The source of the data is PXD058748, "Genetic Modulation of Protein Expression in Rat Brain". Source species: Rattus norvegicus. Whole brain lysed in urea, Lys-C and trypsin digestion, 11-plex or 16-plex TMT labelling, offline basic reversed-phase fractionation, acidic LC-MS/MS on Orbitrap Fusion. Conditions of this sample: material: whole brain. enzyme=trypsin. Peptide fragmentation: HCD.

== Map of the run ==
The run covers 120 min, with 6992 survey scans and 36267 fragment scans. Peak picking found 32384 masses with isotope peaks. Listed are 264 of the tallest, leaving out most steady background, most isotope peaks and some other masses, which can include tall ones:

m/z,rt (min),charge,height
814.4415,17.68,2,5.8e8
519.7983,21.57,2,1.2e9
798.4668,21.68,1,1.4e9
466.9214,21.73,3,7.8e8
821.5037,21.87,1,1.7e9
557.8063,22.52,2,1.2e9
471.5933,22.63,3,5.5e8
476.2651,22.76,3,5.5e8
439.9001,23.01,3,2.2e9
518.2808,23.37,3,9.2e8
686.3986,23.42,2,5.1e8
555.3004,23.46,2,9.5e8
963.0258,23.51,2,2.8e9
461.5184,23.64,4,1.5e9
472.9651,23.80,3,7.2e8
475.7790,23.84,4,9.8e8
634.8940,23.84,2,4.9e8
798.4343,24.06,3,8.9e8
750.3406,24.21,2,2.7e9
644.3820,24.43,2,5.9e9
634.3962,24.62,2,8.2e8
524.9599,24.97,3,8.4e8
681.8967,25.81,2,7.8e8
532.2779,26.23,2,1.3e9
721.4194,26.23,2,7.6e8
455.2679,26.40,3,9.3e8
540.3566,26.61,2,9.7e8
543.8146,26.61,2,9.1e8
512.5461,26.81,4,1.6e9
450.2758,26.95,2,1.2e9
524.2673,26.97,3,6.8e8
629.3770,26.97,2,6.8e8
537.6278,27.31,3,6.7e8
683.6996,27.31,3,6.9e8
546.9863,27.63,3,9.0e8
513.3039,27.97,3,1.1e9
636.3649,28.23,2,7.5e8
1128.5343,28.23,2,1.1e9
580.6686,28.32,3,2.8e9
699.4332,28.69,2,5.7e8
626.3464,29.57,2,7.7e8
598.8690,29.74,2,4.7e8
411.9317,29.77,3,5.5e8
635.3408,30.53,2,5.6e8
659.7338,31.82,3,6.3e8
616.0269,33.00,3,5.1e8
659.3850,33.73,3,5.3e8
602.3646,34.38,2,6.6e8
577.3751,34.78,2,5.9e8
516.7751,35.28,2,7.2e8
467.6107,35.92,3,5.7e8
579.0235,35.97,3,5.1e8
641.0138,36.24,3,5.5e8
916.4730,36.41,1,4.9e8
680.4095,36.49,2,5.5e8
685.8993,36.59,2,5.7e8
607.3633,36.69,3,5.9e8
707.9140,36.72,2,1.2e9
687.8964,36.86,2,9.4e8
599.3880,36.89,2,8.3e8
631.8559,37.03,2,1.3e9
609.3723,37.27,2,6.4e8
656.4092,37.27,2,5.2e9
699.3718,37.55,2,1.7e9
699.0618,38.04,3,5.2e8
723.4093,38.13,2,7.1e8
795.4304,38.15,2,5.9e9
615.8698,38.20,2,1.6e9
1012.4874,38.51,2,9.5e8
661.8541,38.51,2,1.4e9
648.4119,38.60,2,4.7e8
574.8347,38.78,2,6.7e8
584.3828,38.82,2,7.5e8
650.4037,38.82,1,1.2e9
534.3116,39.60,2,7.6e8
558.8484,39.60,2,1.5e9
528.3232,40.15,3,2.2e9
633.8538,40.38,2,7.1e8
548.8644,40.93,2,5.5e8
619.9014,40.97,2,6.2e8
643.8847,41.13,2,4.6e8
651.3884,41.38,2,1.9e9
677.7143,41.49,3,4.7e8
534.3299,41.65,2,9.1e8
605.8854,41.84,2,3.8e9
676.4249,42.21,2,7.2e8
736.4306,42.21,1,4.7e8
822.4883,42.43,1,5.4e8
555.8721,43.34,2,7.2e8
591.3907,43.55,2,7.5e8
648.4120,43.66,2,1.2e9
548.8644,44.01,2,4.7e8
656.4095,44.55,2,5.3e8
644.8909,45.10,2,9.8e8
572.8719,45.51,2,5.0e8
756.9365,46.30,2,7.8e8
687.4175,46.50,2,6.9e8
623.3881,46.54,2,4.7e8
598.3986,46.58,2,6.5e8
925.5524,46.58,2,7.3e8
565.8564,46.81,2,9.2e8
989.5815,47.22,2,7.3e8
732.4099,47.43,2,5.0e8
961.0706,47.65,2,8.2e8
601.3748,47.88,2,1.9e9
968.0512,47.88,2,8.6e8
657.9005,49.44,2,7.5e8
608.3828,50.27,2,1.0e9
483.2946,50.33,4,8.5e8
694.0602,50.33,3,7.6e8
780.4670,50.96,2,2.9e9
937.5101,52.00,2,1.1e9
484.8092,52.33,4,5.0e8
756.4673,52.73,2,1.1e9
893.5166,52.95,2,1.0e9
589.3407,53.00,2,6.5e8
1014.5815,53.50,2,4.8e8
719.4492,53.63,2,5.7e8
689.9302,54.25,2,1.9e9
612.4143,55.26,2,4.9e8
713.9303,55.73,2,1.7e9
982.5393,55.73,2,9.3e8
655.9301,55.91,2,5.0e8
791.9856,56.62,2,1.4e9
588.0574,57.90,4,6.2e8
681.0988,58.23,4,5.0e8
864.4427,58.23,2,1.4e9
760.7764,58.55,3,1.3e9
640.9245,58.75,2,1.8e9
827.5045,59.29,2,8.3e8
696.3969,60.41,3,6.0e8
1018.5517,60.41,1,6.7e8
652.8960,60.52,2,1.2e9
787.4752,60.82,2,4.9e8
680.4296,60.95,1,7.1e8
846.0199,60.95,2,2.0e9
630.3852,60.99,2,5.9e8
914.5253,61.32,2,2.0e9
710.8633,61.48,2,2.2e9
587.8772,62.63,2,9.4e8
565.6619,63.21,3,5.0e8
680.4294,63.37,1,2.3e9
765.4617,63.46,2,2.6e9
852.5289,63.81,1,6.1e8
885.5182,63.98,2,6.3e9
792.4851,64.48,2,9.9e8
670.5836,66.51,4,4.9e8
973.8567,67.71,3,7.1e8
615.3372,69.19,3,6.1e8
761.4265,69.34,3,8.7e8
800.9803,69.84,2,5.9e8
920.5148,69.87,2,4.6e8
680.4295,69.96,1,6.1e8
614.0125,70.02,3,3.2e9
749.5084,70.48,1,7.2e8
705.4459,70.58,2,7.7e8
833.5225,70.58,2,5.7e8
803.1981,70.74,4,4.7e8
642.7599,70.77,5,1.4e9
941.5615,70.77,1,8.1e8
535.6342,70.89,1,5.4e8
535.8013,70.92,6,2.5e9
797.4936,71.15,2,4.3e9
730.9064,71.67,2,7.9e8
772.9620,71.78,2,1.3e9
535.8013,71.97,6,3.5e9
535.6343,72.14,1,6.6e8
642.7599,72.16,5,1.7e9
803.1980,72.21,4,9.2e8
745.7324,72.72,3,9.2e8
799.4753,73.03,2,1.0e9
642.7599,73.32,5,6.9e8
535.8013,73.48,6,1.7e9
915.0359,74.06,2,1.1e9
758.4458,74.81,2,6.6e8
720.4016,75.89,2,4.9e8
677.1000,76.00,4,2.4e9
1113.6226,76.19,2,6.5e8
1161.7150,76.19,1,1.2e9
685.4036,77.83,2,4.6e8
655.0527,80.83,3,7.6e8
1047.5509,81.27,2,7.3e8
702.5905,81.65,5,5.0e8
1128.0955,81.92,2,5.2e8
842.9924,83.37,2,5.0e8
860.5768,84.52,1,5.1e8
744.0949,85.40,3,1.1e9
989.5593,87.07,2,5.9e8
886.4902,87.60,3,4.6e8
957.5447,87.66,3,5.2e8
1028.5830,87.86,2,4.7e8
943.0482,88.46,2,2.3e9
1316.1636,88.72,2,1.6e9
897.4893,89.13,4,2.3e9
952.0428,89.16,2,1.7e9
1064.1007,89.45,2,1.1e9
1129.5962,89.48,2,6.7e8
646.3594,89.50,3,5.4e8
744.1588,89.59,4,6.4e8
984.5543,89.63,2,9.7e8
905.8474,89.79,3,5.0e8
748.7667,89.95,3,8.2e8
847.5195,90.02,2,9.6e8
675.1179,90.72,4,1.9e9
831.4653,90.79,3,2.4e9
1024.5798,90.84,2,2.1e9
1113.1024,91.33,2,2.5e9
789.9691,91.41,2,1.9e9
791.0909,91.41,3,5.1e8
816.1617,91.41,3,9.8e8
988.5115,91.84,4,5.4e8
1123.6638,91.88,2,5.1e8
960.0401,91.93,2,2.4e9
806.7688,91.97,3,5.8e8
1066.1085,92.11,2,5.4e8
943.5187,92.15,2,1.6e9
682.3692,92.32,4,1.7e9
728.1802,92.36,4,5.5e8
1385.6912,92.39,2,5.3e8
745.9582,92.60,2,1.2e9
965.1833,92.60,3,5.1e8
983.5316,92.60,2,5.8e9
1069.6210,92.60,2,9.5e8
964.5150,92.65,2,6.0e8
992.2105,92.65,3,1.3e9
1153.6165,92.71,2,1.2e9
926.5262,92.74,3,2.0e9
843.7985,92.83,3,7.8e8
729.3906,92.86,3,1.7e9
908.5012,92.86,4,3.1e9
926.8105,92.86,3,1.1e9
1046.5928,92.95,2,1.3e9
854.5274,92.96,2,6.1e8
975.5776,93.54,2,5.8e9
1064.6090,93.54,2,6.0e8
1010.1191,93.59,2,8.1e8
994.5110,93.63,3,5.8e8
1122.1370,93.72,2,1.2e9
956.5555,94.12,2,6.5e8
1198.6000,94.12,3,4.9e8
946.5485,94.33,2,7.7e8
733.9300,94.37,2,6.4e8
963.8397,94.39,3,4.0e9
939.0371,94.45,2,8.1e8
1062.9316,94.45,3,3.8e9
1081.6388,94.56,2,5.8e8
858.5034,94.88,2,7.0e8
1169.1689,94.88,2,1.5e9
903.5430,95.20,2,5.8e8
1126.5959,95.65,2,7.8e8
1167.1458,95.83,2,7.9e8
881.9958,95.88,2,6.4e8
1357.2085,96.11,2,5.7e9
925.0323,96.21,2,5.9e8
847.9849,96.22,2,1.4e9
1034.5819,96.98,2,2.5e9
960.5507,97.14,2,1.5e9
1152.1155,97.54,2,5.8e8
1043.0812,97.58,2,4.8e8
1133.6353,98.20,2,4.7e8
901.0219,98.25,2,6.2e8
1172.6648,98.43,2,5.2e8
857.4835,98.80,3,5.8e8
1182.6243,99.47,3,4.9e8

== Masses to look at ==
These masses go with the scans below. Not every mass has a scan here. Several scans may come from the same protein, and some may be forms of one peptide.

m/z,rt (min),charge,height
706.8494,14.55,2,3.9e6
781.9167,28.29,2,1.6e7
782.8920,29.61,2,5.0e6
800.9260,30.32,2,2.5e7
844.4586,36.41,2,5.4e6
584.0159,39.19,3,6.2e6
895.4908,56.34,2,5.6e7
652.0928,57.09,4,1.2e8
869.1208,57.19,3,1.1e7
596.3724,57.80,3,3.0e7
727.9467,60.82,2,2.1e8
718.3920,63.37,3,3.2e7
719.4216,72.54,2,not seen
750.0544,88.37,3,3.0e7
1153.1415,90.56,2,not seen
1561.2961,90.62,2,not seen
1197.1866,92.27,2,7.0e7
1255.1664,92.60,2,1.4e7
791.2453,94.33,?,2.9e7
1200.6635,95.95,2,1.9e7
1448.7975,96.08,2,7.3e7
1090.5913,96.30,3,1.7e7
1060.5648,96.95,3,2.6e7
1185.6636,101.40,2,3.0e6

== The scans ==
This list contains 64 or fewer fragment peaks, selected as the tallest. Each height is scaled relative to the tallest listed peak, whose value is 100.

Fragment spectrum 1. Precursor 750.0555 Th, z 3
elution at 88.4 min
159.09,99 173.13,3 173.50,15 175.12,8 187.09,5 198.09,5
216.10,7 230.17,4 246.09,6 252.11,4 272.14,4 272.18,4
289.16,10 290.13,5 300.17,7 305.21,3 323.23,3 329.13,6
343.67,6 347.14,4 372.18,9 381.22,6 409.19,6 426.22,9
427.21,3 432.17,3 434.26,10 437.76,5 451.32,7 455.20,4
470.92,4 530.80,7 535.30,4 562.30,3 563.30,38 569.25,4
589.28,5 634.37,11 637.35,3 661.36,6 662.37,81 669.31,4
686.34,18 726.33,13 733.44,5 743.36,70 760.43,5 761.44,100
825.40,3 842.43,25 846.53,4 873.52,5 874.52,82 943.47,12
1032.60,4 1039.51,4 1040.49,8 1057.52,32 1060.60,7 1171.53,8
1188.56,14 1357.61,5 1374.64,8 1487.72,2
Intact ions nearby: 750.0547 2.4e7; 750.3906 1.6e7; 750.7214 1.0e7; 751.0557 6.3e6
Matched peaks: 175.12 = y1, 289.16 = y2, 426.22 = y3, 589.28 = y4, 686.34 = y5, 343.67 = y5²⁺, 743.36 = y6, 372.18 = y6²⁺, 842.43 = y7, 943.47 = y8, 1057.52 = y9, 1188.56 = y10, 1374.64 = y11, 1487.72 = y12, 434.26 = b1, 563.30 = b2, 662.37 = b3, 761.44 = b4, 874.52 = b5, 1060.60 = b6, 272.14 = y2-NH3, 409.19 = y3-NH3, 669.31 = y5-NH3, 726.33 = y6-NH3, 825.40 = y7-NH3, 1039.51 = y9-H2O, 1040.49 = y9-NH3, 1171.53 = y10-NH3, 1357.61 = y11-NH3, 535.30 = a2, 634.37 = a3, 733.44 = a4, 846.53 = a5, 1032.60 = a6, 198.09 = int(NT-H2O), 216.10 = int(NT), 246.09 = int(MN), 252.11 = int(HN), 272.18 = int(LW-CO), 300.17 = int(LW), 329.13 = int(MNT-H2O), 347.14 = int(MNT), 432.17 = int(WMN), 455.20 = int(GPYH), 159.09 = imm. W, 305.21 = whole tag
Candidate peptides:
  [TMTpro]-EEVVLWMNTVGPYHNR (confident)
From: Transmembrane 9 superfamily member (Tm9sf3, D3ZUD8)

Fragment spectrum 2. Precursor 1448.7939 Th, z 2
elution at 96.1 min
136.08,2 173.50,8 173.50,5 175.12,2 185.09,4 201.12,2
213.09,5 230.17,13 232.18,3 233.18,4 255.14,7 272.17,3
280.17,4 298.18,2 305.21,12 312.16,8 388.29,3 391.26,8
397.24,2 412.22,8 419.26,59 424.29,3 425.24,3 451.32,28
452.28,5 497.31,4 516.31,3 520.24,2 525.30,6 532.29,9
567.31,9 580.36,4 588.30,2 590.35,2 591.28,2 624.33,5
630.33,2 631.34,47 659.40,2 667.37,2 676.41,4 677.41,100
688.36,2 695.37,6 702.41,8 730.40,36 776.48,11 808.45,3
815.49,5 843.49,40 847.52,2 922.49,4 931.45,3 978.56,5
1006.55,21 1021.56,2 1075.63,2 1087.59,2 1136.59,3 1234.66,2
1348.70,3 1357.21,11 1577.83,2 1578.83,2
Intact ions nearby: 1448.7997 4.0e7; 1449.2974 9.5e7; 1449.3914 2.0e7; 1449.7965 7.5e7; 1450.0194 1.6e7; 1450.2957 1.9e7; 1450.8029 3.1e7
Matched peaks: 451.32 = y1, 580.36 = y2, 677.41 = y3, 776.48 = y4, 847.52 = y5, 1075.63 = y7, 419.26 = b1, 516.31 = b2, 631.34 = b3, 730.40 = b4, 843.49 = b5, 1006.55 = b6, 659.40 = y3-H2O, 391.26 = a1, 702.41 = a4, 815.49 = a5, 978.56 = a6, 185.09 = int(PS), 201.12 = int(SL), 213.09 = int(PD), 280.17 = int(PSL-H2O), 298.18 = int(PSL), 312.16 = int(PDV), 412.22 = int(PSLN), 425.24 = int(PDVL), 525.30 = int(PSLNI), 588.30 = int(PDVLY), 136.08 = imm. Y, 305.21 = whole tag
Candidate peptides:
  [TMTpro]-NPDVLYPSLNIGSFDLAVPEK[TMTpro] (confident)
From: Alpha-1,3/1,6-mannosyltransferase ALG2 (Alg2, A6KJG8)

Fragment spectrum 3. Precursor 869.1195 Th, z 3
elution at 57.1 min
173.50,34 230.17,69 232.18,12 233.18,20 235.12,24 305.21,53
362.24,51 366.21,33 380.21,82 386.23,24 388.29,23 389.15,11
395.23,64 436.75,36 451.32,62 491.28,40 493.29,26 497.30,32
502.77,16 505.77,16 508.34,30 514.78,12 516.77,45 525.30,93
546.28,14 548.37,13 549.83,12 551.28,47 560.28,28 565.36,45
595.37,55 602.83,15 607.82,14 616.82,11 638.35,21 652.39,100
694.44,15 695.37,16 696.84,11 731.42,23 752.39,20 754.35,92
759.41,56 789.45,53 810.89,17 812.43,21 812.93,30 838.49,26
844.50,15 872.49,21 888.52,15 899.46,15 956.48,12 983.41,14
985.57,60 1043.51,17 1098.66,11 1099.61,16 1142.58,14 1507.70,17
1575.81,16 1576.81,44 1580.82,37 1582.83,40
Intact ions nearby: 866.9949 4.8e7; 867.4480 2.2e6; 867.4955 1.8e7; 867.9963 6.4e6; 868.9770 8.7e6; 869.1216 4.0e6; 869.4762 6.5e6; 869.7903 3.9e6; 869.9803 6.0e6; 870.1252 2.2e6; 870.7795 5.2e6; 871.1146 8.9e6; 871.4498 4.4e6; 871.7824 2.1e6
Matched peaks: 451.32 = y1, 565.36 = y2, 652.39 = y3, 789.45 = y4, 395.23 = y4²⁺, 888.52 = y5, 985.57 = y6, 493.29 = y6²⁺, 1098.66 = y7, 549.83 = y7²⁺, 362.24 = b1, 525.30 = b2, 759.41 = b4, 380.21 = b4²⁺, 872.49 = b5, 436.75 = b5²⁺, 516.77 = b6²⁺, 560.28 = b7²⁺, 616.82 = b8²⁺, 696.84 = b9²⁺, 1507.70 = b10, 754.35 = b10²⁺, 810.89 = b11²⁺, 386.23 = y4-H2O²⁺, 551.28 = b7-H2O²⁺, 607.82 = b8-H2O²⁺, 497.30 = a2, 731.42 = a4, 844.50 = a5, 235.12 = int(PH), 389.15 = int(IC[Carbamidomethyl]D), 305.21 = whole tag
Candidate peptides:
  [TMTpro]-GYPHLC[Carbamidomethyl]SIC[Carbamidomethyl]DLPVHSNK[TMTpro] (confident)
From: Matrin-3 (Matr3, P43244)

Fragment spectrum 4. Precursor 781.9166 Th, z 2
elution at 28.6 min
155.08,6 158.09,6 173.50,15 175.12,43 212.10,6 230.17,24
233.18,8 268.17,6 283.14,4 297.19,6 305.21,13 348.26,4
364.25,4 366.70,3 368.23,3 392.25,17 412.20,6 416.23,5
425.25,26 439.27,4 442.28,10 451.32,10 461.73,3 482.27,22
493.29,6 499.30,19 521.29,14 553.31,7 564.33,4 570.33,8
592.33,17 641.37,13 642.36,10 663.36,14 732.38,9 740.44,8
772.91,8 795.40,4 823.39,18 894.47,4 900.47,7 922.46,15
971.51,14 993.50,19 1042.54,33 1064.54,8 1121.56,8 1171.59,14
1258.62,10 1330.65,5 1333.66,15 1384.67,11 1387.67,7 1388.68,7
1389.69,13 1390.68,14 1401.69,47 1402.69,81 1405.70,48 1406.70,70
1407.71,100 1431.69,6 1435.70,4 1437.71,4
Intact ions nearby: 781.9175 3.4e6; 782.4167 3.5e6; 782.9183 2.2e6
Matched peaks: 175.12 = y1, 442.28 = y4, 499.30 = y5, 570.33 = y6, 641.37 = y7, 740.44 = y8, 900.47 = y9, 971.51 = y10, 1042.54 = y11, 1171.59 = y12, 392.25 = b1, 521.29 = b2, 592.33 = b3, 663.36 = b4, 823.39 = b5, 922.46 = b6, 993.50 = b7, 1064.54 = b8, 1121.56 = b9, 158.09 = y1-NH3, 425.25 = y4-NH3, 482.27 = y5-NH3, 553.31 = y6-NH3, 364.25 = a1, 493.29 = a2, 564.33 = a3, 795.40 = a5, 894.47 = a6, 772.91 = precursor-H2O²⁺, 212.10 = int(GPG), 268.17 = int(PGI), 283.14 = int(AGPG), 305.21 = whole tag
Candidate peptides:
  [TMTpro]-SEAAC[Carbamidomethyl]VAAGPGIR (confident)
From: Attractin (Atrn, Q99J86)

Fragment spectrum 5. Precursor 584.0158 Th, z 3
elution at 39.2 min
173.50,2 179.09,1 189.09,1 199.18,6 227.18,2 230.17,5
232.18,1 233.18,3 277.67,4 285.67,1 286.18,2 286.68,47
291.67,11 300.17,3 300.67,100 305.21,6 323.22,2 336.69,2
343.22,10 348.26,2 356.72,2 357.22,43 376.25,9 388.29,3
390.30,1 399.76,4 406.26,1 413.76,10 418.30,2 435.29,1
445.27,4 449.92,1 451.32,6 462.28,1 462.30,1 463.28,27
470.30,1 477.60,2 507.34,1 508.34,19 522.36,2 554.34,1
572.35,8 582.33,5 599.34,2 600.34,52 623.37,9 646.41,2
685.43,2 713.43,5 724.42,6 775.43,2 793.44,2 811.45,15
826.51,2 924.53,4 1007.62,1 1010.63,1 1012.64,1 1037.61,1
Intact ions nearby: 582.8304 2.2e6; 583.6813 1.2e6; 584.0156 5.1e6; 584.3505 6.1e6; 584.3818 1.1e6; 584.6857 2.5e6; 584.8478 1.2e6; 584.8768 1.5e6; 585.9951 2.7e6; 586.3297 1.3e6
Matched peaks: 451.32 = y1, 508.34 = y2, 623.37 = y3, 724.42 = y4, 811.45 = y5, 924.53 = y6, 1037.61 = y7, 376.25 = b1, 463.28 = b2, 600.34 = b3, 300.67 = b3²⁺, 713.43 = b4, 357.22 = b4²⁺, 826.51 = b5, 413.76 = b5²⁺, 470.30 = b6²⁺, 793.44 = y5-H2O, 445.27 = b2-H2O, 582.33 = b3-H2O, 291.67 = b3-H2O²⁺, 348.26 = a1, 435.29 = a2, 572.35 = a3, 685.43 = a4, 189.09 = int(ST), 199.18 = int(IL-CO), 227.18 = int(IL), 305.21 = whole tag
Candidate peptides:
  [TMTpro]-ASHILISTDGK[TMTpro] (confident)
From: STE20-related kinase adapter protein alpha (Strada, Q7TNZ6)

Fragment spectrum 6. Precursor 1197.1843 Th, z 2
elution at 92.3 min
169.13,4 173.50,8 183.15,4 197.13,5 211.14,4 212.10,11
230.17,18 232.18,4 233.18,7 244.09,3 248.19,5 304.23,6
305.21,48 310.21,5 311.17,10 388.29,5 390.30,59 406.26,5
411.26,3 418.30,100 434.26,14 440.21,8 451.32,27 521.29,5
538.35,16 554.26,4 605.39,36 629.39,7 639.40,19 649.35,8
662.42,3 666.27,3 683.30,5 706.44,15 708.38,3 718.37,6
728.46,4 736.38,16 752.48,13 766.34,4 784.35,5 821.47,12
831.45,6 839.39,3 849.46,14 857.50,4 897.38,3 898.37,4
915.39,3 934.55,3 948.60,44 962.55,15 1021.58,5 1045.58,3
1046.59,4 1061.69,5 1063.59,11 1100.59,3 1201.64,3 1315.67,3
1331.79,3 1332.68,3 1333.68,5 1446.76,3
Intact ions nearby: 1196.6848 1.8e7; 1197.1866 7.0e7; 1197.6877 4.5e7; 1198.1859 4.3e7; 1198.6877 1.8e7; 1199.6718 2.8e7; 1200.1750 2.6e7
Matched peaks: 451.32 = y1, 538.35 = y2, 639.40 = y3, 752.48 = y4, 948.60 = y6, 1061.69 = y7, 418.30 = b1, 629.39 = b3, 728.46 = b4, 857.50 = b5, 1100.59 = b7, 1201.64 = b8, 1332.68 = b9, 390.30 = a1, 169.13 = int(PV-CO), 183.15 = int(IP-CO), 197.13 = int(PV), 211.14 = int(IP), 212.10 = int(PN), 244.09 = int(EN), 310.21 = int(IPV), 311.17 = int(PNV), 411.26 = int(PVLT), 440.21 = int(PNVE), 554.26 = int(PNVEN), 683.30 = int(PNVENE), 305.21 = whole tag, 1333.68 = b9+i
Candidate peptides:
  [TMTpro]-IPNVENETMIPVLTSK[TMTpro] (confident)
From: Calcium-transporting ATPase type 2C member 1 (Atp2c1, Q64566)
Likely also present: [TMTpro]-ESQSILTPLVSLDTPGK[TMTpro], charge 2, m/z 1197.19; its peaks: 521.29 = b2, 605.39 = y3, 649.35 = b3, 706.44 = y4, 736.38 = b4, 821.47 = y5, 849.46 = b5, 934.55 = y6, 962.55 = b6, 1021.58 = y7, 1063.59 = b7

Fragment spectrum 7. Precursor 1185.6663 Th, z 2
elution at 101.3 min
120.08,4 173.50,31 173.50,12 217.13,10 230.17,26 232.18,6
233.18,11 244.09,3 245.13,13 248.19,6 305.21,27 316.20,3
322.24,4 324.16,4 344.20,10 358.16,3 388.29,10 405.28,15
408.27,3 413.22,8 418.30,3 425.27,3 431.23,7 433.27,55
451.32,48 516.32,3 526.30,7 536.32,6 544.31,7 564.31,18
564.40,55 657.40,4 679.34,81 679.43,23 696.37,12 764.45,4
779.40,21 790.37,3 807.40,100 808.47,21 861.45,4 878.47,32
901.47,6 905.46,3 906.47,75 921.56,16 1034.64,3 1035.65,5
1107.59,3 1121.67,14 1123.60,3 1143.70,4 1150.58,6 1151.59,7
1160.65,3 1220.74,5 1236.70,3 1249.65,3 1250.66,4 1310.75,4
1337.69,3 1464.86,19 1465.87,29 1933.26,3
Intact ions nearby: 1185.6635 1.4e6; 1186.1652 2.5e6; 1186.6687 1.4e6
Matched peaks: 451.32 = y1, 564.40 = y2, 679.43 = y3, 808.47 = y4, 921.56 = y5, 1034.64 = y6, 1121.67 = y7, 1220.74 = y8, 1464.86 = y10, 433.27 = b1, 564.31 = b2, 679.34 = b3, 807.40 = b4, 906.47 = b5, 1150.58 = b7, 1249.65 = b8, 790.37 = b4-NH3, 405.28 = a1, 536.32 = a2, 779.40 = a4, 878.47 = a5, 217.13 = int(PF-CO), 244.09 = int(DQ), 245.13 = int(PF), 344.20 = int(VPF), 358.16 = int(IED), 431.23 = int(PFVS), 544.31 = int(PFVSL), 657.40 = int(PFVSLI), 120.08 = imm. F, 305.21 = whole tag, 1151.59 = b7+i, 1250.66 = b8+i, 1465.87 = y10+i
Candidate peptides:
  [TMTpro]-QMDQVPFVSLIEDLK[TMTpro] (confident)
From: Kinectin 1 (Ktn1, A0A8I6A4W2)

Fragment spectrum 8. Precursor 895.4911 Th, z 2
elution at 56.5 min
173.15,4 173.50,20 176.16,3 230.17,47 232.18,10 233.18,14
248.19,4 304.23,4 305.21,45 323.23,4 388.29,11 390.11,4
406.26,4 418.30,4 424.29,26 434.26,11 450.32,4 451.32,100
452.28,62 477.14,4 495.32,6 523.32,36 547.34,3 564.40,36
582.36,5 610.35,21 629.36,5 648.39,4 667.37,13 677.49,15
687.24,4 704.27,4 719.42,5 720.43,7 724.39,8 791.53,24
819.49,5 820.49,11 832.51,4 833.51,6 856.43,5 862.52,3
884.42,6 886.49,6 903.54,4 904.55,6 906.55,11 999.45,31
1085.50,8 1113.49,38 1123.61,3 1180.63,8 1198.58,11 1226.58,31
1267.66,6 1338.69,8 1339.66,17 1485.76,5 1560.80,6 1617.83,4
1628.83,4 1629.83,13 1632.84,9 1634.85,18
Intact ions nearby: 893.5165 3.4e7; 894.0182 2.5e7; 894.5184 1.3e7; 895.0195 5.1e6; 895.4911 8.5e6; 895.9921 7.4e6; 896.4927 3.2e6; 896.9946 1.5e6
Matched peaks: 451.32 = y1, 564.40 = y2, 677.49 = y3, 791.53 = y4, 906.55 = y5, 1123.61 = y7, 1180.63 = y8, 1267.66 = y9, 1338.69 = y10, 452.28 = b1, 523.32 = b2, 610.35 = b3, 667.37 = b4, 724.39 = b5, 884.42 = b6, 999.45 = b7, 1113.49 = b8, 1226.58 = b9, 1339.66 = b10, 424.29 = a1, 495.32 = a2, 582.36 = a3, 856.43 = a6, 1085.50 = a8, 1198.58 = a9, 886.49 = precursor-H2O²⁺, 390.11 = int(C[Carbamidomethyl]DN), 305.21 = whole tag
Candidate peptides:
  [TMTpro]-FASGGC[Carbamidomethyl]DNLIK[TMTpro] (confident)
From: Protein SEC13 homolog (Sec13, Q5XFW8)

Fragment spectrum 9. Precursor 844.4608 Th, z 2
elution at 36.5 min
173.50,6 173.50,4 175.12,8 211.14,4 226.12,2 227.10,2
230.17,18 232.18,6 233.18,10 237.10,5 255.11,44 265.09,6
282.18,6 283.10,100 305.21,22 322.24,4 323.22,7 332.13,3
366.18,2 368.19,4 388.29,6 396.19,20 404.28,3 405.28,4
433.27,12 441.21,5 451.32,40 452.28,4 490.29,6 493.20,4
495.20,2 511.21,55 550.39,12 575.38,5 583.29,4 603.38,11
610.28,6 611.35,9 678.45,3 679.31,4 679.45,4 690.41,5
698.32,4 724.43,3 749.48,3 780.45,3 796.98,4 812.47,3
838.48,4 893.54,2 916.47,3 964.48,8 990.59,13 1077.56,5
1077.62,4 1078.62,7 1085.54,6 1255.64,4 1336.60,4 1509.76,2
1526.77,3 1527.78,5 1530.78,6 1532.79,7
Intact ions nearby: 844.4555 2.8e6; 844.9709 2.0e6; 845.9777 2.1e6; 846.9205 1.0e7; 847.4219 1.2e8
Matched peaks: 451.32 = y1, 611.35 = y2, 724.43 = y3, 838.48 = y4, 1085.54 = y6, 1255.64 = y8, 433.27 = b1, 490.29 = b2, 603.38 = b3, 690.41 = b4, 964.48 = b6, 1077.56 = b7, 405.28 = a1, 575.38 = a3, 305.21 = whole tag
Candidate peptides:
  [TMTpro]-QGLSC[Carbamidomethyl]NLC[Carbamidomethyl]K[TMTpro] (confident)
From: Diacylglycerol kinase alpha (Dgka, P51556)

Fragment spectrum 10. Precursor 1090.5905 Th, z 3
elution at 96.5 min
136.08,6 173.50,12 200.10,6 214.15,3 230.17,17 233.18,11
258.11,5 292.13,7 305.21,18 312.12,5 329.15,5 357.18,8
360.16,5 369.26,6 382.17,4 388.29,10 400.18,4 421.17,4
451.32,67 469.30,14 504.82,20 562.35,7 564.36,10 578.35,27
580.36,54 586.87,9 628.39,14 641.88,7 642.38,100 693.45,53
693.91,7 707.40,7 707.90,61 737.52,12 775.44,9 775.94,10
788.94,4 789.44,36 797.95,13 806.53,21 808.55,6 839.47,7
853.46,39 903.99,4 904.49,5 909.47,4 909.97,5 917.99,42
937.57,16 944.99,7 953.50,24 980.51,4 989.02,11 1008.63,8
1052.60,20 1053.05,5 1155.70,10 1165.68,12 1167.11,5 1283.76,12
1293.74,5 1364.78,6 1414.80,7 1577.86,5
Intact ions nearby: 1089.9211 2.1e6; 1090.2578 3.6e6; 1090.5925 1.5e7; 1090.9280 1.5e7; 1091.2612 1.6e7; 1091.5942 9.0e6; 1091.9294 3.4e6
Matched peaks: 451.32 = y1, 580.36 = y2, 693.45 = y3, 806.53 = y4, 937.57 = y5, 1052.60 = y6, 1165.68 = y7, 1293.74 = y8, 1364.78 = y9, 737.52 = b1, 369.26 = b1²⁺, 808.55 = b2, 469.30 = b3²⁺, 1008.63 = b4, 504.82 = b4²⁺, 1155.70 = b5, 578.35 = b5²⁺, 1283.76 = b6, 642.38 = b6²⁺, 1414.80 = b7, 707.90 = b7²⁺, 1577.86 = b8, 789.44 = b8²⁺, 853.46 = b9²⁺, 917.99 = b10²⁺, 953.50 = b11²⁺, 989.02 = b12²⁺, 1053.05 = b13²⁺, 1167.11 = b15²⁺, 562.35 = y2-H2O, 909.47 = b10-NH3²⁺, 944.99 = b11-NH3²⁺, 980.51 = b12-NH3²⁺, 200.10 = int(AQ), 258.11 = int(QE), 292.13 = int(YQ), 329.15 = int(QEA), 357.18 = int(QLD), 360.16 = int(LDM), 400.18 = int(QEAA), 421.17 = int(YQE), 136.08 = imm. Y, 305.21 = whole tag, 909.97 = b10-NH3²⁺+i
Candidate peptides:
  [TMTpro]-K[TMTpro]AEAFQMYQEAAQLDMLLEK[TMTpro] (confident)
From: Flotillin-1 (Flot1, Q9Z1E1)

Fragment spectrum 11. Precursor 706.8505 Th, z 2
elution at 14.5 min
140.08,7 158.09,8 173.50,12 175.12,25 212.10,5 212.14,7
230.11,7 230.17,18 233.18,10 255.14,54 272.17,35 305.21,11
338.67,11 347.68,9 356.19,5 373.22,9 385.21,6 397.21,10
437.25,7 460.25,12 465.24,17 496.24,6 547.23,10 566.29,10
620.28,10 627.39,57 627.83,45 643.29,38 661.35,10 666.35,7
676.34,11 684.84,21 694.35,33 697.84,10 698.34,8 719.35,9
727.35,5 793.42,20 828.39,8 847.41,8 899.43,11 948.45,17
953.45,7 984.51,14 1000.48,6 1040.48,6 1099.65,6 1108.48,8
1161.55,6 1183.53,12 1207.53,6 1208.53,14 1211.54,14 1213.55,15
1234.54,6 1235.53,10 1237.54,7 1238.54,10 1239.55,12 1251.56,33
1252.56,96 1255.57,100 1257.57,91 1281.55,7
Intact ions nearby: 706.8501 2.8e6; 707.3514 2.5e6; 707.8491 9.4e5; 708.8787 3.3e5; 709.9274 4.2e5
Matched peaks: 175.12 = y1, 272.17 = y2, 373.22 = y3, 460.25 = y4, 620.28 = y5, 719.35 = y6, 847.41 = y7, 948.45 = y8, 465.24 = b1, 566.29 = b2, 694.35 = b3, 793.42 = b4, 953.45 = b5, 1040.48 = b6, 158.09 = y1-NH3, 255.14 = y2-NH3, 356.19 = y3-NH3, 676.34 = b3-H2O, 437.25 = a1, 666.35 = a3, 697.84 = precursor-H2O²⁺, 698.34 = precursor-NH3²⁺, 305.21 = whole tag
Candidate peptides:
  [TMTpro]-C[Carbamidomethyl]TQVC[Carbamidomethyl]STPR (confident)
From: Kinectin 1 (Ktn1, A0A8I6A4W2)

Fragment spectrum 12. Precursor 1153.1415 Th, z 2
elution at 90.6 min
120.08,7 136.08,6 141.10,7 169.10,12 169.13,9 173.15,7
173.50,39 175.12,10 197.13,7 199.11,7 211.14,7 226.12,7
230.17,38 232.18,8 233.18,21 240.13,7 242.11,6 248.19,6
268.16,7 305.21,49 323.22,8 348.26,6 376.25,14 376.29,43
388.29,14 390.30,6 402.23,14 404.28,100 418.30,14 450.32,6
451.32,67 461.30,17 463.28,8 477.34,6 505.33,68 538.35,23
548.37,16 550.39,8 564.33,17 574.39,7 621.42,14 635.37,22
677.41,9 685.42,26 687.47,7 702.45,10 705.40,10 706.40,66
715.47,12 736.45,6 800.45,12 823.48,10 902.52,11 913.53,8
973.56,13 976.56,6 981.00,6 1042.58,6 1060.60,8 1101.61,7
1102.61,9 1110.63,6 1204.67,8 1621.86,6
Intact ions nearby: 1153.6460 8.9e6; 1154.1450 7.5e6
Matched peaks: 451.32 = y1, 538.35 = y2, 685.42 = y3, 800.45 = y4, 913.53 = y5, 1101.61 = y7, 404.28 = b1, 505.33 = b2, 715.47 = b4, 976.56 = b7, 1204.67 = b9, 376.29 = a1, 477.34 = a2, 574.39 = a3, 687.47 = a4, 120.08 = imm. F, 305.21 = whole tag, 1102.61 = y7+i
Candidate peptides:
  [TMTpro]-VTPLSSSLDTSLDFSK[TMTpro] (confident)
From: Similar to UV radiation resistance associated, isoform CRA_d (Uvrag, A6I6F4)

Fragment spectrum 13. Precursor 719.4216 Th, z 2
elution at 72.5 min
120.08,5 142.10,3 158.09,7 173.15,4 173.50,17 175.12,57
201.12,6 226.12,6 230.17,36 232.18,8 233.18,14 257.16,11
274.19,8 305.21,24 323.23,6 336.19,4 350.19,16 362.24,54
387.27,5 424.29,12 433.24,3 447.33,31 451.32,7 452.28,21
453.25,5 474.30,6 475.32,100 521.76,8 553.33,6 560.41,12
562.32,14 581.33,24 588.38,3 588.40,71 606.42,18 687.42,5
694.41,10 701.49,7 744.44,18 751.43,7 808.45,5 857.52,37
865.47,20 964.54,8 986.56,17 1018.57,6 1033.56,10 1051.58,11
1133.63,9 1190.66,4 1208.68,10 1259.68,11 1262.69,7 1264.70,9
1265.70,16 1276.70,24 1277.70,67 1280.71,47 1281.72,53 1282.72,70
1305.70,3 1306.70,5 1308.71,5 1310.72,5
Matched peaks: 175.12 = y1, 274.19 = y2, 387.27 = y3, 474.30 = y4, 687.42 = y7, 744.44 = y8, 857.52 = y9, 986.56 = y10, 452.28 = b1, 581.33 = b2, 694.41 = b3, 751.43 = b4, 808.45 = b5, 865.47 = b6, 964.54 = b7, 1051.58 = b8, 158.09 = y1-NH3, 257.16 = y2-NH3, 1033.56 = b8-H2O, 424.29 = a1, 553.33 = a2, 120.08 = imm. F, 305.21 = whole tag
Candidate peptides:
  [TMTpro]-FELGGGVSIVR (confident)
From: Elongator complex protein 3 (Elp3, D4ACM1)

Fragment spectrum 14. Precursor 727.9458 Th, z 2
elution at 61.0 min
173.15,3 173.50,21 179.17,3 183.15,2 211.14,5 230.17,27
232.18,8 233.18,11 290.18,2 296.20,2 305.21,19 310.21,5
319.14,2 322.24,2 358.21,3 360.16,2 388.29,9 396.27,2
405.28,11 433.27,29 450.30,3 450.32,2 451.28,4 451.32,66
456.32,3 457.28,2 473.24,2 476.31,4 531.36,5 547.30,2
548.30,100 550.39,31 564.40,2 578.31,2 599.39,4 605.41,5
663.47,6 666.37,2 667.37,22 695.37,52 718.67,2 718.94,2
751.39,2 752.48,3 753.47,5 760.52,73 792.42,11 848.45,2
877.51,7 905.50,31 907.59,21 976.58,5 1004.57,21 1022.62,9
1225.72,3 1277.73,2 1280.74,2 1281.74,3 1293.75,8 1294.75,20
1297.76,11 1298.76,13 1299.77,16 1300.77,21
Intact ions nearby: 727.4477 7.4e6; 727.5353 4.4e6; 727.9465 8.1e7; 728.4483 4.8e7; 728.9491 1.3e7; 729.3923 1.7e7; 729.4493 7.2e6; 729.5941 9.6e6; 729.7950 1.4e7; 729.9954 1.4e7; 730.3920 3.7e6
Matched peaks: 451.32 = y1, 550.39 = y2, 663.47 = y3, 760.52 = y4, 907.59 = y5, 1022.62 = y6, 433.27 = b1, 548.30 = b2, 695.37 = b3, 792.42 = b4, 905.50 = b5, 1004.57 = b6, 405.28 = a1, 667.37 = a3, 877.51 = a5, 976.58 = a6, 718.94 = precursor-H2O²⁺, 183.15 = int(PL-CO), 211.14 = int(PL), 310.21 = int(PLV), 358.21 = int(FPL), 360.16 = int(DFP), 457.28 = int(FPLV), 473.24 = int(DFPL), 305.21 = whole tag
Candidate peptides:
  [TMTpro]-QDFPLVK[TMTpro] (confident)
From: V-type proton ATPase subunit E 1 (Atp6v1e1, Q6PCU2)

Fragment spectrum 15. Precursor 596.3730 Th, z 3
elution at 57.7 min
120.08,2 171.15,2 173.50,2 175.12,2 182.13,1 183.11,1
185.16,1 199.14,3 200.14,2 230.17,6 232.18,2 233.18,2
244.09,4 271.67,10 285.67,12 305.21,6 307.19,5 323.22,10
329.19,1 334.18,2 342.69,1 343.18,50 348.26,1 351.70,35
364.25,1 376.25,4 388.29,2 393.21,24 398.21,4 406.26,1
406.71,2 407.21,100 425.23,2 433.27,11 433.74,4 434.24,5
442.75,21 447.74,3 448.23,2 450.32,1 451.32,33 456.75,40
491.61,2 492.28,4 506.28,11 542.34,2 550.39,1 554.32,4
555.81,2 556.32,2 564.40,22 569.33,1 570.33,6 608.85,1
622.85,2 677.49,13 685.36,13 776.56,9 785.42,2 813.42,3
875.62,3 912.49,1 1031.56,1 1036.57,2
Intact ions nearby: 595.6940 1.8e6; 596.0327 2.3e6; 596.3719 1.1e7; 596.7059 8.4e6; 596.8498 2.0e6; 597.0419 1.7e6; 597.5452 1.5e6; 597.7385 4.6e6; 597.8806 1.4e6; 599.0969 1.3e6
Matched peaks: 451.32 = y1, 564.40 = y2, 677.49 = y3, 776.56 = y4, 875.62 = y5, 376.25 = b1, 433.27 = b2, 570.33 = b3, 285.67 = b3²⁺, 685.36 = b4, 343.18 = b4²⁺, 813.42 = b5, 407.21 = b5²⁺, 912.49 = b6, 456.75 = b6²⁺, 506.28 = b7²⁺, 555.81 = b8²⁺, 334.18 = b4-H2O²⁺, 398.21 = b5-H2O²⁺, 447.74 = b6-H2O²⁺, 448.23 = b6-NH3²⁺, 348.26 = a1, 542.34 = a3, 785.42 = a5, 171.15 = int(VV-CO), 199.14 = int(VV), 244.09 = int(DQ), 305.21 = whole tag, 556.32 = b8²⁺+i
Candidate peptides:
  [TMTpro]-AGHDQVVVLLK[TMTpro] (confident)
From: Cytochrome b-245 chaperone 1 (Cybc1, Q6AYA6)

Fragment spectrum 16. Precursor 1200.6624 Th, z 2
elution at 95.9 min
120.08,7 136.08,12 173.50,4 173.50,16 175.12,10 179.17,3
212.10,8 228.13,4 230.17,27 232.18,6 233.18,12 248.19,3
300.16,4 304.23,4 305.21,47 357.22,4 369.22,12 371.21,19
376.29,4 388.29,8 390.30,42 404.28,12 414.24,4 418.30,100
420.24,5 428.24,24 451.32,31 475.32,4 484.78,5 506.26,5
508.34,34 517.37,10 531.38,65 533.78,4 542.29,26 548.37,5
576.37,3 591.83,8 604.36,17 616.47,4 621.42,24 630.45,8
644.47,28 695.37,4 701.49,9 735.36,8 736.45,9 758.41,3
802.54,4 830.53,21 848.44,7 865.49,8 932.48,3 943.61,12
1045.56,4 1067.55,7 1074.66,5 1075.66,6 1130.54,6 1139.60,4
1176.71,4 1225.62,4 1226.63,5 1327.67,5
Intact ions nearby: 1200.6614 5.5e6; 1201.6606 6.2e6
Matched peaks: 451.32 = y1, 508.34 = y2, 621.42 = y3, 736.45 = y4, 865.49 = y5, 1067.55 = y7, 1225.62 = y9, 418.30 = b1, 531.38 = b2, 644.47 = b3, 701.49 = b4, 830.53 = b5, 943.61 = b6, 1074.66 = b7, 390.30 = a1, 616.47 = a3, 802.54 = a5, 300.16 = int(IGE), 305.21 = whole tag, 1075.66 = b7+i, 1226.63 = y9+i
Candidate peptides:
  [TMTpro]-ILIGELMTSASDEDLGK[TMTpro] (confident)
From: DENN domain containing 5B (Dennd5b, A0A8I5ZYN4)

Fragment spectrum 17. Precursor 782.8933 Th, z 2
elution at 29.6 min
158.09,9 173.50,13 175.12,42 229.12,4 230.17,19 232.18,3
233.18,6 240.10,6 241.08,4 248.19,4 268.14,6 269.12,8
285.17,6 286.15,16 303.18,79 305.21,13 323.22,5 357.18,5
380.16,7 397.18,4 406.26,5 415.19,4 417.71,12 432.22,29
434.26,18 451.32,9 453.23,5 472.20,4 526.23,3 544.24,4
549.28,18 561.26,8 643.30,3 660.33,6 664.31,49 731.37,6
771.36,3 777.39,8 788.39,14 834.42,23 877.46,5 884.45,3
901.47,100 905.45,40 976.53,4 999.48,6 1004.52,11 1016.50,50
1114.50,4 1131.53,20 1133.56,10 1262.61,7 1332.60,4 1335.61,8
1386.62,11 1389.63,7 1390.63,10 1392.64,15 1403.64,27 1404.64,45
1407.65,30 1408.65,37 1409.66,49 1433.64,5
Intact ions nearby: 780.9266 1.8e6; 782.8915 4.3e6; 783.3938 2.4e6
Matched peaks: 175.12 = y1, 303.18 = y2, 432.22 = y3, 561.26 = y4, 660.33 = y5, 731.37 = y6, 788.39 = y7, 901.47 = y8, 1016.50 = y9, 1131.53 = y10, 434.26 = b1, 549.28 = b2, 664.31 = b3, 777.39 = b4, 834.42 = b5, 905.45 = b6, 1004.52 = b7, 1133.56 = b8, 1262.61 = b9, 158.09 = y1-NH3, 285.17 = y2-H2O, 286.15 = y2-NH3, 415.19 = y3-NH3, 544.24 = y4-NH3, 643.30 = y5-NH3, 771.36 = y7-NH3, 884.45 = y8-NH3, 999.48 = y9-NH3, 1114.50 = y10-NH3, 406.26 = a1, 877.46 = a6, 976.53 = a7, 229.12 = int(DL), 357.18 = int(DLGA), 305.21 = whole tag
Candidate peptides:
  [TMTpro]-EDDLGAVEEQR (confident)
From: Oxysterol-binding protein (Osbpl11, A6IRL8)

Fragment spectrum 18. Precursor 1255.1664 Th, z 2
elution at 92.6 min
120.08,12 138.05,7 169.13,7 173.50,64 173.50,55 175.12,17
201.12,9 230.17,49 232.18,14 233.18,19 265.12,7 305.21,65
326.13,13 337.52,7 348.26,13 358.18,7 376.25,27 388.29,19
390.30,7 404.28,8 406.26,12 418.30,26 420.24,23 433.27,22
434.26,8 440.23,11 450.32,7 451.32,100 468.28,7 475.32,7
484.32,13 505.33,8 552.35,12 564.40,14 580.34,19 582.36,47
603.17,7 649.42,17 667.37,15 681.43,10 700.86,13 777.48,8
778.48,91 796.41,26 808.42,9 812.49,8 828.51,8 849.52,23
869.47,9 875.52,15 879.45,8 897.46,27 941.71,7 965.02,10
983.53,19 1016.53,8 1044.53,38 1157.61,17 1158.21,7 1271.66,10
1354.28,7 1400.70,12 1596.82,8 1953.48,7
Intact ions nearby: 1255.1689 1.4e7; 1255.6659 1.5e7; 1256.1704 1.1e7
Matched peaks: 451.32 = y1, 582.36 = y2, 681.43 = y3, 778.48 = y4, 849.52 = y5, 376.25 = b1, 433.27 = b2, 580.34 = b3, 667.37 = b4, 796.41 = b5, 897.46 = b6, 1044.53 = b7, 1157.61 = b8, 1271.66 = b9, 1400.70 = b10, 879.45 = b6-H2O, 1596.82 = b12-CH4SO, 348.26 = a1, 552.35 = a3, 869.47 = a6, 1016.53 = a7, 120.08 = imm. F, 305.21 = whole tag
Candidate peptides:
  [TMTpro]-AGFSETFLNEM[Oxidation]IAPVMK[TMTpro] (confident)
From: Prenylcysteine oxidase 1 (Pcyox1, Q99ML5)

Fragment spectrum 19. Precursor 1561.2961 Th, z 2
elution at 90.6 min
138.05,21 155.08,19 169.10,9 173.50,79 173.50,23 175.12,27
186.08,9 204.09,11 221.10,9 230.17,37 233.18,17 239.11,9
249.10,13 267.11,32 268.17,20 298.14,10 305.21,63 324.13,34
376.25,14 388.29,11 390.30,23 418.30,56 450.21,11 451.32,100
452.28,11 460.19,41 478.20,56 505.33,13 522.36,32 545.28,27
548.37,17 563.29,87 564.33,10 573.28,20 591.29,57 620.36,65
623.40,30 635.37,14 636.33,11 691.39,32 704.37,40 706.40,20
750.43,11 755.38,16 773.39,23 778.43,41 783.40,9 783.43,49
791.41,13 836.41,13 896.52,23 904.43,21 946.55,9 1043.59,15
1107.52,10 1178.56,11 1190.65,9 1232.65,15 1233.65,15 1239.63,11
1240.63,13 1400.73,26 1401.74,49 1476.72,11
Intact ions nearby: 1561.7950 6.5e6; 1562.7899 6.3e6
Matched peaks: 175.12 = y1, 636.33 = y6, 836.41 = y8, 1232.65 = y12, 1400.73 = y14, 418.30 = b1, 505.33 = b2, 620.36 = b3, 691.39 = b4, 778.43 = b5, 390.30 = a1, 750.43 = a5, 305.21 = whole tag, 1233.65 = y12+i
Candidate peptides:
  [TMTpro]-LSDASPVEDEQFVPAPLSVAETSSSVR (fairly confident)
From: Kinectin 1 (Ktn1, A0A8I6A4W2)

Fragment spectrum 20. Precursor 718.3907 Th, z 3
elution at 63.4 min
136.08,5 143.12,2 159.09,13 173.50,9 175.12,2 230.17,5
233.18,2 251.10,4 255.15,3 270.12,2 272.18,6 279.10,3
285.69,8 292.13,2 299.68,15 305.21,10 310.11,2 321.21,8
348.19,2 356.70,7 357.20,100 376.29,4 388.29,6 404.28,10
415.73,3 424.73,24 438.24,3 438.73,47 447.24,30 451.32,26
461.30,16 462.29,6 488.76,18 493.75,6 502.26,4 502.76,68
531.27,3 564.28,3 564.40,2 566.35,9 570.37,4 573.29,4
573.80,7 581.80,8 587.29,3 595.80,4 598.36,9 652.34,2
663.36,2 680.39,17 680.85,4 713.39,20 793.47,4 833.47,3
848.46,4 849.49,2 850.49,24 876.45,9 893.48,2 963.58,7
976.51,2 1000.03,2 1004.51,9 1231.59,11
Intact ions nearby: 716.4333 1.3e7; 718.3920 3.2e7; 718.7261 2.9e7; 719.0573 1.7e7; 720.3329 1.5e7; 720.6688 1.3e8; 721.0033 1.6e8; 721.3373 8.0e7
Matched peaks: 451.32 = y1, 566.35 = y2, 680.39 = y3, 793.47 = y4, 850.49 = y5, 963.58 = y6, 404.28 = b1, 461.30 = b2, 598.36 = b3, 299.68 = b3²⁺, 713.39 = b4, 357.20 = b4²⁺, 876.45 = b5, 438.73 = b5²⁺, 1004.51 = b6, 502.76 = b6²⁺, 595.80 = b7²⁺, 652.34 = b8²⁺, 680.85 = b9²⁺, 663.36 = y3-NH3, 833.47 = y5-NH3, 348.19 = b4-H2O²⁺, 493.75 = b6-H2O²⁺, 587.29 = b7-NH3²⁺, 376.29 = a1, 570.37 = a3, 848.46 = a5, 976.51 = a6, 251.10 = int(DY-CO), 279.10 = int(DY), 292.13 = int(YQ), 310.11 = int(GHD), 136.08 = imm. Y, 159.09 = imm. W, 305.21 = whole tag
Candidate peptides:
  [TMTpro]-VGHDYQWIGLNDK[TMTpro] (confident)
From: Versican core protein (Fragments) (Vcan, Q9ERB4)

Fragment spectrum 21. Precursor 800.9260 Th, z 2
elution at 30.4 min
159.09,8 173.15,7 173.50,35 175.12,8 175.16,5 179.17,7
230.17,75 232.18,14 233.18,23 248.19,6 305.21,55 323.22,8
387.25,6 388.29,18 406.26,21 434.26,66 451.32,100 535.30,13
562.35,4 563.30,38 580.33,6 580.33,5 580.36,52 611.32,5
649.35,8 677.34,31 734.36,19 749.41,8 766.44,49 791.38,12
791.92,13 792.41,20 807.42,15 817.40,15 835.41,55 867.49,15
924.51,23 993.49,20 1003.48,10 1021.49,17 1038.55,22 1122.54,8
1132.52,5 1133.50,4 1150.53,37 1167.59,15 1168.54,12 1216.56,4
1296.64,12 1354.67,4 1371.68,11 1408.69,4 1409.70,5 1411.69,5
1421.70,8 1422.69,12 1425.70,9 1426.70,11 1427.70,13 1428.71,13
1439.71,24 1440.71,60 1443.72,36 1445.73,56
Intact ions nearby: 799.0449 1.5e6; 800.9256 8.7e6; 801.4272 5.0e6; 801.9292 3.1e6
Matched peaks: 451.32 = y1, 580.36 = y2, 766.44 = y3, 867.49 = y4, 924.51 = y5, 1038.55 = y6, 1167.59 = y7, 434.26 = b1, 563.30 = b2, 677.34 = b3, 734.36 = b4, 835.41 = b5, 1021.49 = b6, 1150.53 = b7, 562.35 = y2-H2O, 749.41 = y3-NH3, 817.40 = b5-H2O, 1003.48 = b6-H2O, 1132.52 = b7-H2O, 1133.50 = b7-NH3, 406.26 = a1, 535.30 = a2, 649.35 = a3, 807.42 = a5, 993.49 = a6, 1122.54 = a7, 791.92 = precursor-H2O²⁺, 792.41 = precursor-NH3²⁺, 159.09 = imm. W, 305.21 = whole tag
Candidate peptides:
  [TMTpro]-EENGTWEK[TMTpro] (confident)
From: Protein SEC13 homolog (Sec13, Q5XFW8)

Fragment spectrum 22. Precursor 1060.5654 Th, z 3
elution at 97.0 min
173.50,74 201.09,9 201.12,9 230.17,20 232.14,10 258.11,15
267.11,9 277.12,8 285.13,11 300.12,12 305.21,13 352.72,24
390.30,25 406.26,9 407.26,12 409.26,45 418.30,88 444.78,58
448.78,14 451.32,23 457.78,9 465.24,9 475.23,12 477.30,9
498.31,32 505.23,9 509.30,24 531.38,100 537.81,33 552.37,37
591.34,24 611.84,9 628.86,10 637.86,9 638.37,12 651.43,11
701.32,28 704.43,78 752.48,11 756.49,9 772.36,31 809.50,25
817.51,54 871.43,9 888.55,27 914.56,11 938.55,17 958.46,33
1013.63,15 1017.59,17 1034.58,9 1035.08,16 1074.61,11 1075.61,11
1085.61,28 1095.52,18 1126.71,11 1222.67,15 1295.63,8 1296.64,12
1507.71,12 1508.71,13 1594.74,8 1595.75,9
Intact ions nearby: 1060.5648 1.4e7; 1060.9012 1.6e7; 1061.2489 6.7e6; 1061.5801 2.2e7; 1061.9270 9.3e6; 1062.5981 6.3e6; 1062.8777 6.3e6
Matched peaks: 232.14 = y2, 475.23 = y4, 701.32 = y6, 772.36 = y7, 871.43 = y8, 958.46 = y9, 1095.52 = y10, 1295.63 = y12, 1507.71 = y14, 1594.74 = y15, 406.26 = b1, 477.30 = b2, 591.34 = b3, 704.43 = b4, 817.51 = b5, 888.55 = b6, 1017.59 = b7, 1074.61 = b8, 258.11 = int(AEG), 300.12 = int(SPD), 305.21 = whole tag, 1075.61 = b8+i, 1296.64 = y12+i, 1508.71 = y14+i, 1595.75 = y15+i
Candidate peptides:
  [TMTpro]-TANLLAEGLSLVVSPDSIHSVAPENEGR (confident)
From: Transmembrane protein 43 (Tmem43, Q5XIP9)
Likely also present: [TMTpro]-LLPQGTVIFEDISIEHFEGTVTK[TMTpro], charge 3, m/z 1061.26; its peaks: 451.32 = y1, 531.38 = b2, 552.37 = y2, 651.43 = y3, 752.48 = y4, 756.49 = b4, 809.50 = y5, 914.56 = b6, 938.55 = y6, 1013.63 = b7, 1085.61 = y7, 1126.71 = b8, 1222.67 = y8

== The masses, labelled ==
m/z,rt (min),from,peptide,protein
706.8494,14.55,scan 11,[TMTpro]-C[Carbamidomethyl]TQVC[Carbamidomethyl]STPR,Ktn1
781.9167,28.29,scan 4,[TMTpro]-SEAAC[Carbamidomethyl]VAAGPGIR,Atrn
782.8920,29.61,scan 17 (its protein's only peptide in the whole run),[TMTpro]-EDDLGAVEEQR,Osbpl11 (rests on one peptide)
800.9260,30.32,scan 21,[TMTpro]-EENGTWEK[TMTpro],Sec13
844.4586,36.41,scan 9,[TMTpro]-QGLSC[Carbamidomethyl]NLC[Carbamidomethyl]K[TMTpro],Dgka
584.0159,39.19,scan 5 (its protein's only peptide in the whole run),[TMTpro]-ASHILISTDGK[TMTpro],Strada (rests on one peptide)
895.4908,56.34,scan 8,[TMTpro]-FASGGC[Carbamidomethyl]DNLIK[TMTpro],Sec13
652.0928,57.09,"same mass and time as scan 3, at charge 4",[TMTpro]-GYPHLC[Carbamidomethyl]SIC[Carbamidomethyl]DLPVHSNK[TMTpro],Matr3
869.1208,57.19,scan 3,[TMTpro]-GYPHLC[Carbamidomethyl]SIC[Carbamidomethyl]DLPVHSNK[TMTpro],Matr3
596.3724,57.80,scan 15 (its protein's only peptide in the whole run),[TMTpro]-AGHDQVVVLLK[TMTpro],Cybc1 (rests on one peptide)
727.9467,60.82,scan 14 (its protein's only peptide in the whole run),[TMTpro]-QDFPLVK[TMTpro],Atp6v1e1 (rests on one peptide)
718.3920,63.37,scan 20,[TMTpro]-VGHDYQWIGLNDK[TMTpro],Vcan
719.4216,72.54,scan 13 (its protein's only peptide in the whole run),[TMTpro]-FELGGGVSIVR,Elp3 (rests on one peptide)
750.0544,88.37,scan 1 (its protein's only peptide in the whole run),[TMTpro]-EEVVLWMNTVGPYHNR,Tm9sf3 (rests on one peptide)
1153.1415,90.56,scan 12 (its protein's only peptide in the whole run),[TMTpro]-VTPLSSSLDTSLDFSK[TMTpro],Uvrag (rests on one peptide)
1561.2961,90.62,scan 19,[TMTpro]-LSDASPVEDEQFVPAPLSVAETSSSVR,Ktn1
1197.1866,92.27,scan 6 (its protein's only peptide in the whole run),[TMTpro]-IPNVENETMIPVLTSK[TMTpro],Atp2c1 (rests on one peptide)
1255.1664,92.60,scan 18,[TMTpro]-AGFSETFLNEM[Oxidation]IAPVMK[TMTpro],Pcyox1
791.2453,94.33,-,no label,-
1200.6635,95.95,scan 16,[TMTpro]-ILIGELMTSASDEDLGK[TMTpro],Dennd5b
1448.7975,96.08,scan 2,[TMTpro]-NPDVLYPSLNIGSFDLAVPEK[TMTpro],Alg2
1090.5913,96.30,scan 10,[TMTpro]-K[TMTpro]AEAFQMYQEAAQLDMLLEK[TMTpro],Flot1
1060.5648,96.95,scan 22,[TMTpro]-TANLLAEGLSLVVSPDSIHSVAPENEGR,Tmem43
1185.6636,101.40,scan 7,[TMTpro]-QMDQVPFVSLIEDLK[TMTpro],Ktn1

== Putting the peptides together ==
- Scans 7, 11 and 19: 3 peptides of Kinectin 1 (Ktn1, A0A8I6A4W2). These scans cover residues 86-112, 788-802 and 894-902 of its 1325 residues.
- Scans 8 and 21: 2 peptides of Protein SEC13 homolog (Sec13, Q5XFW8). These scans cover residues 88-95 and 182-192 of its 322 residues.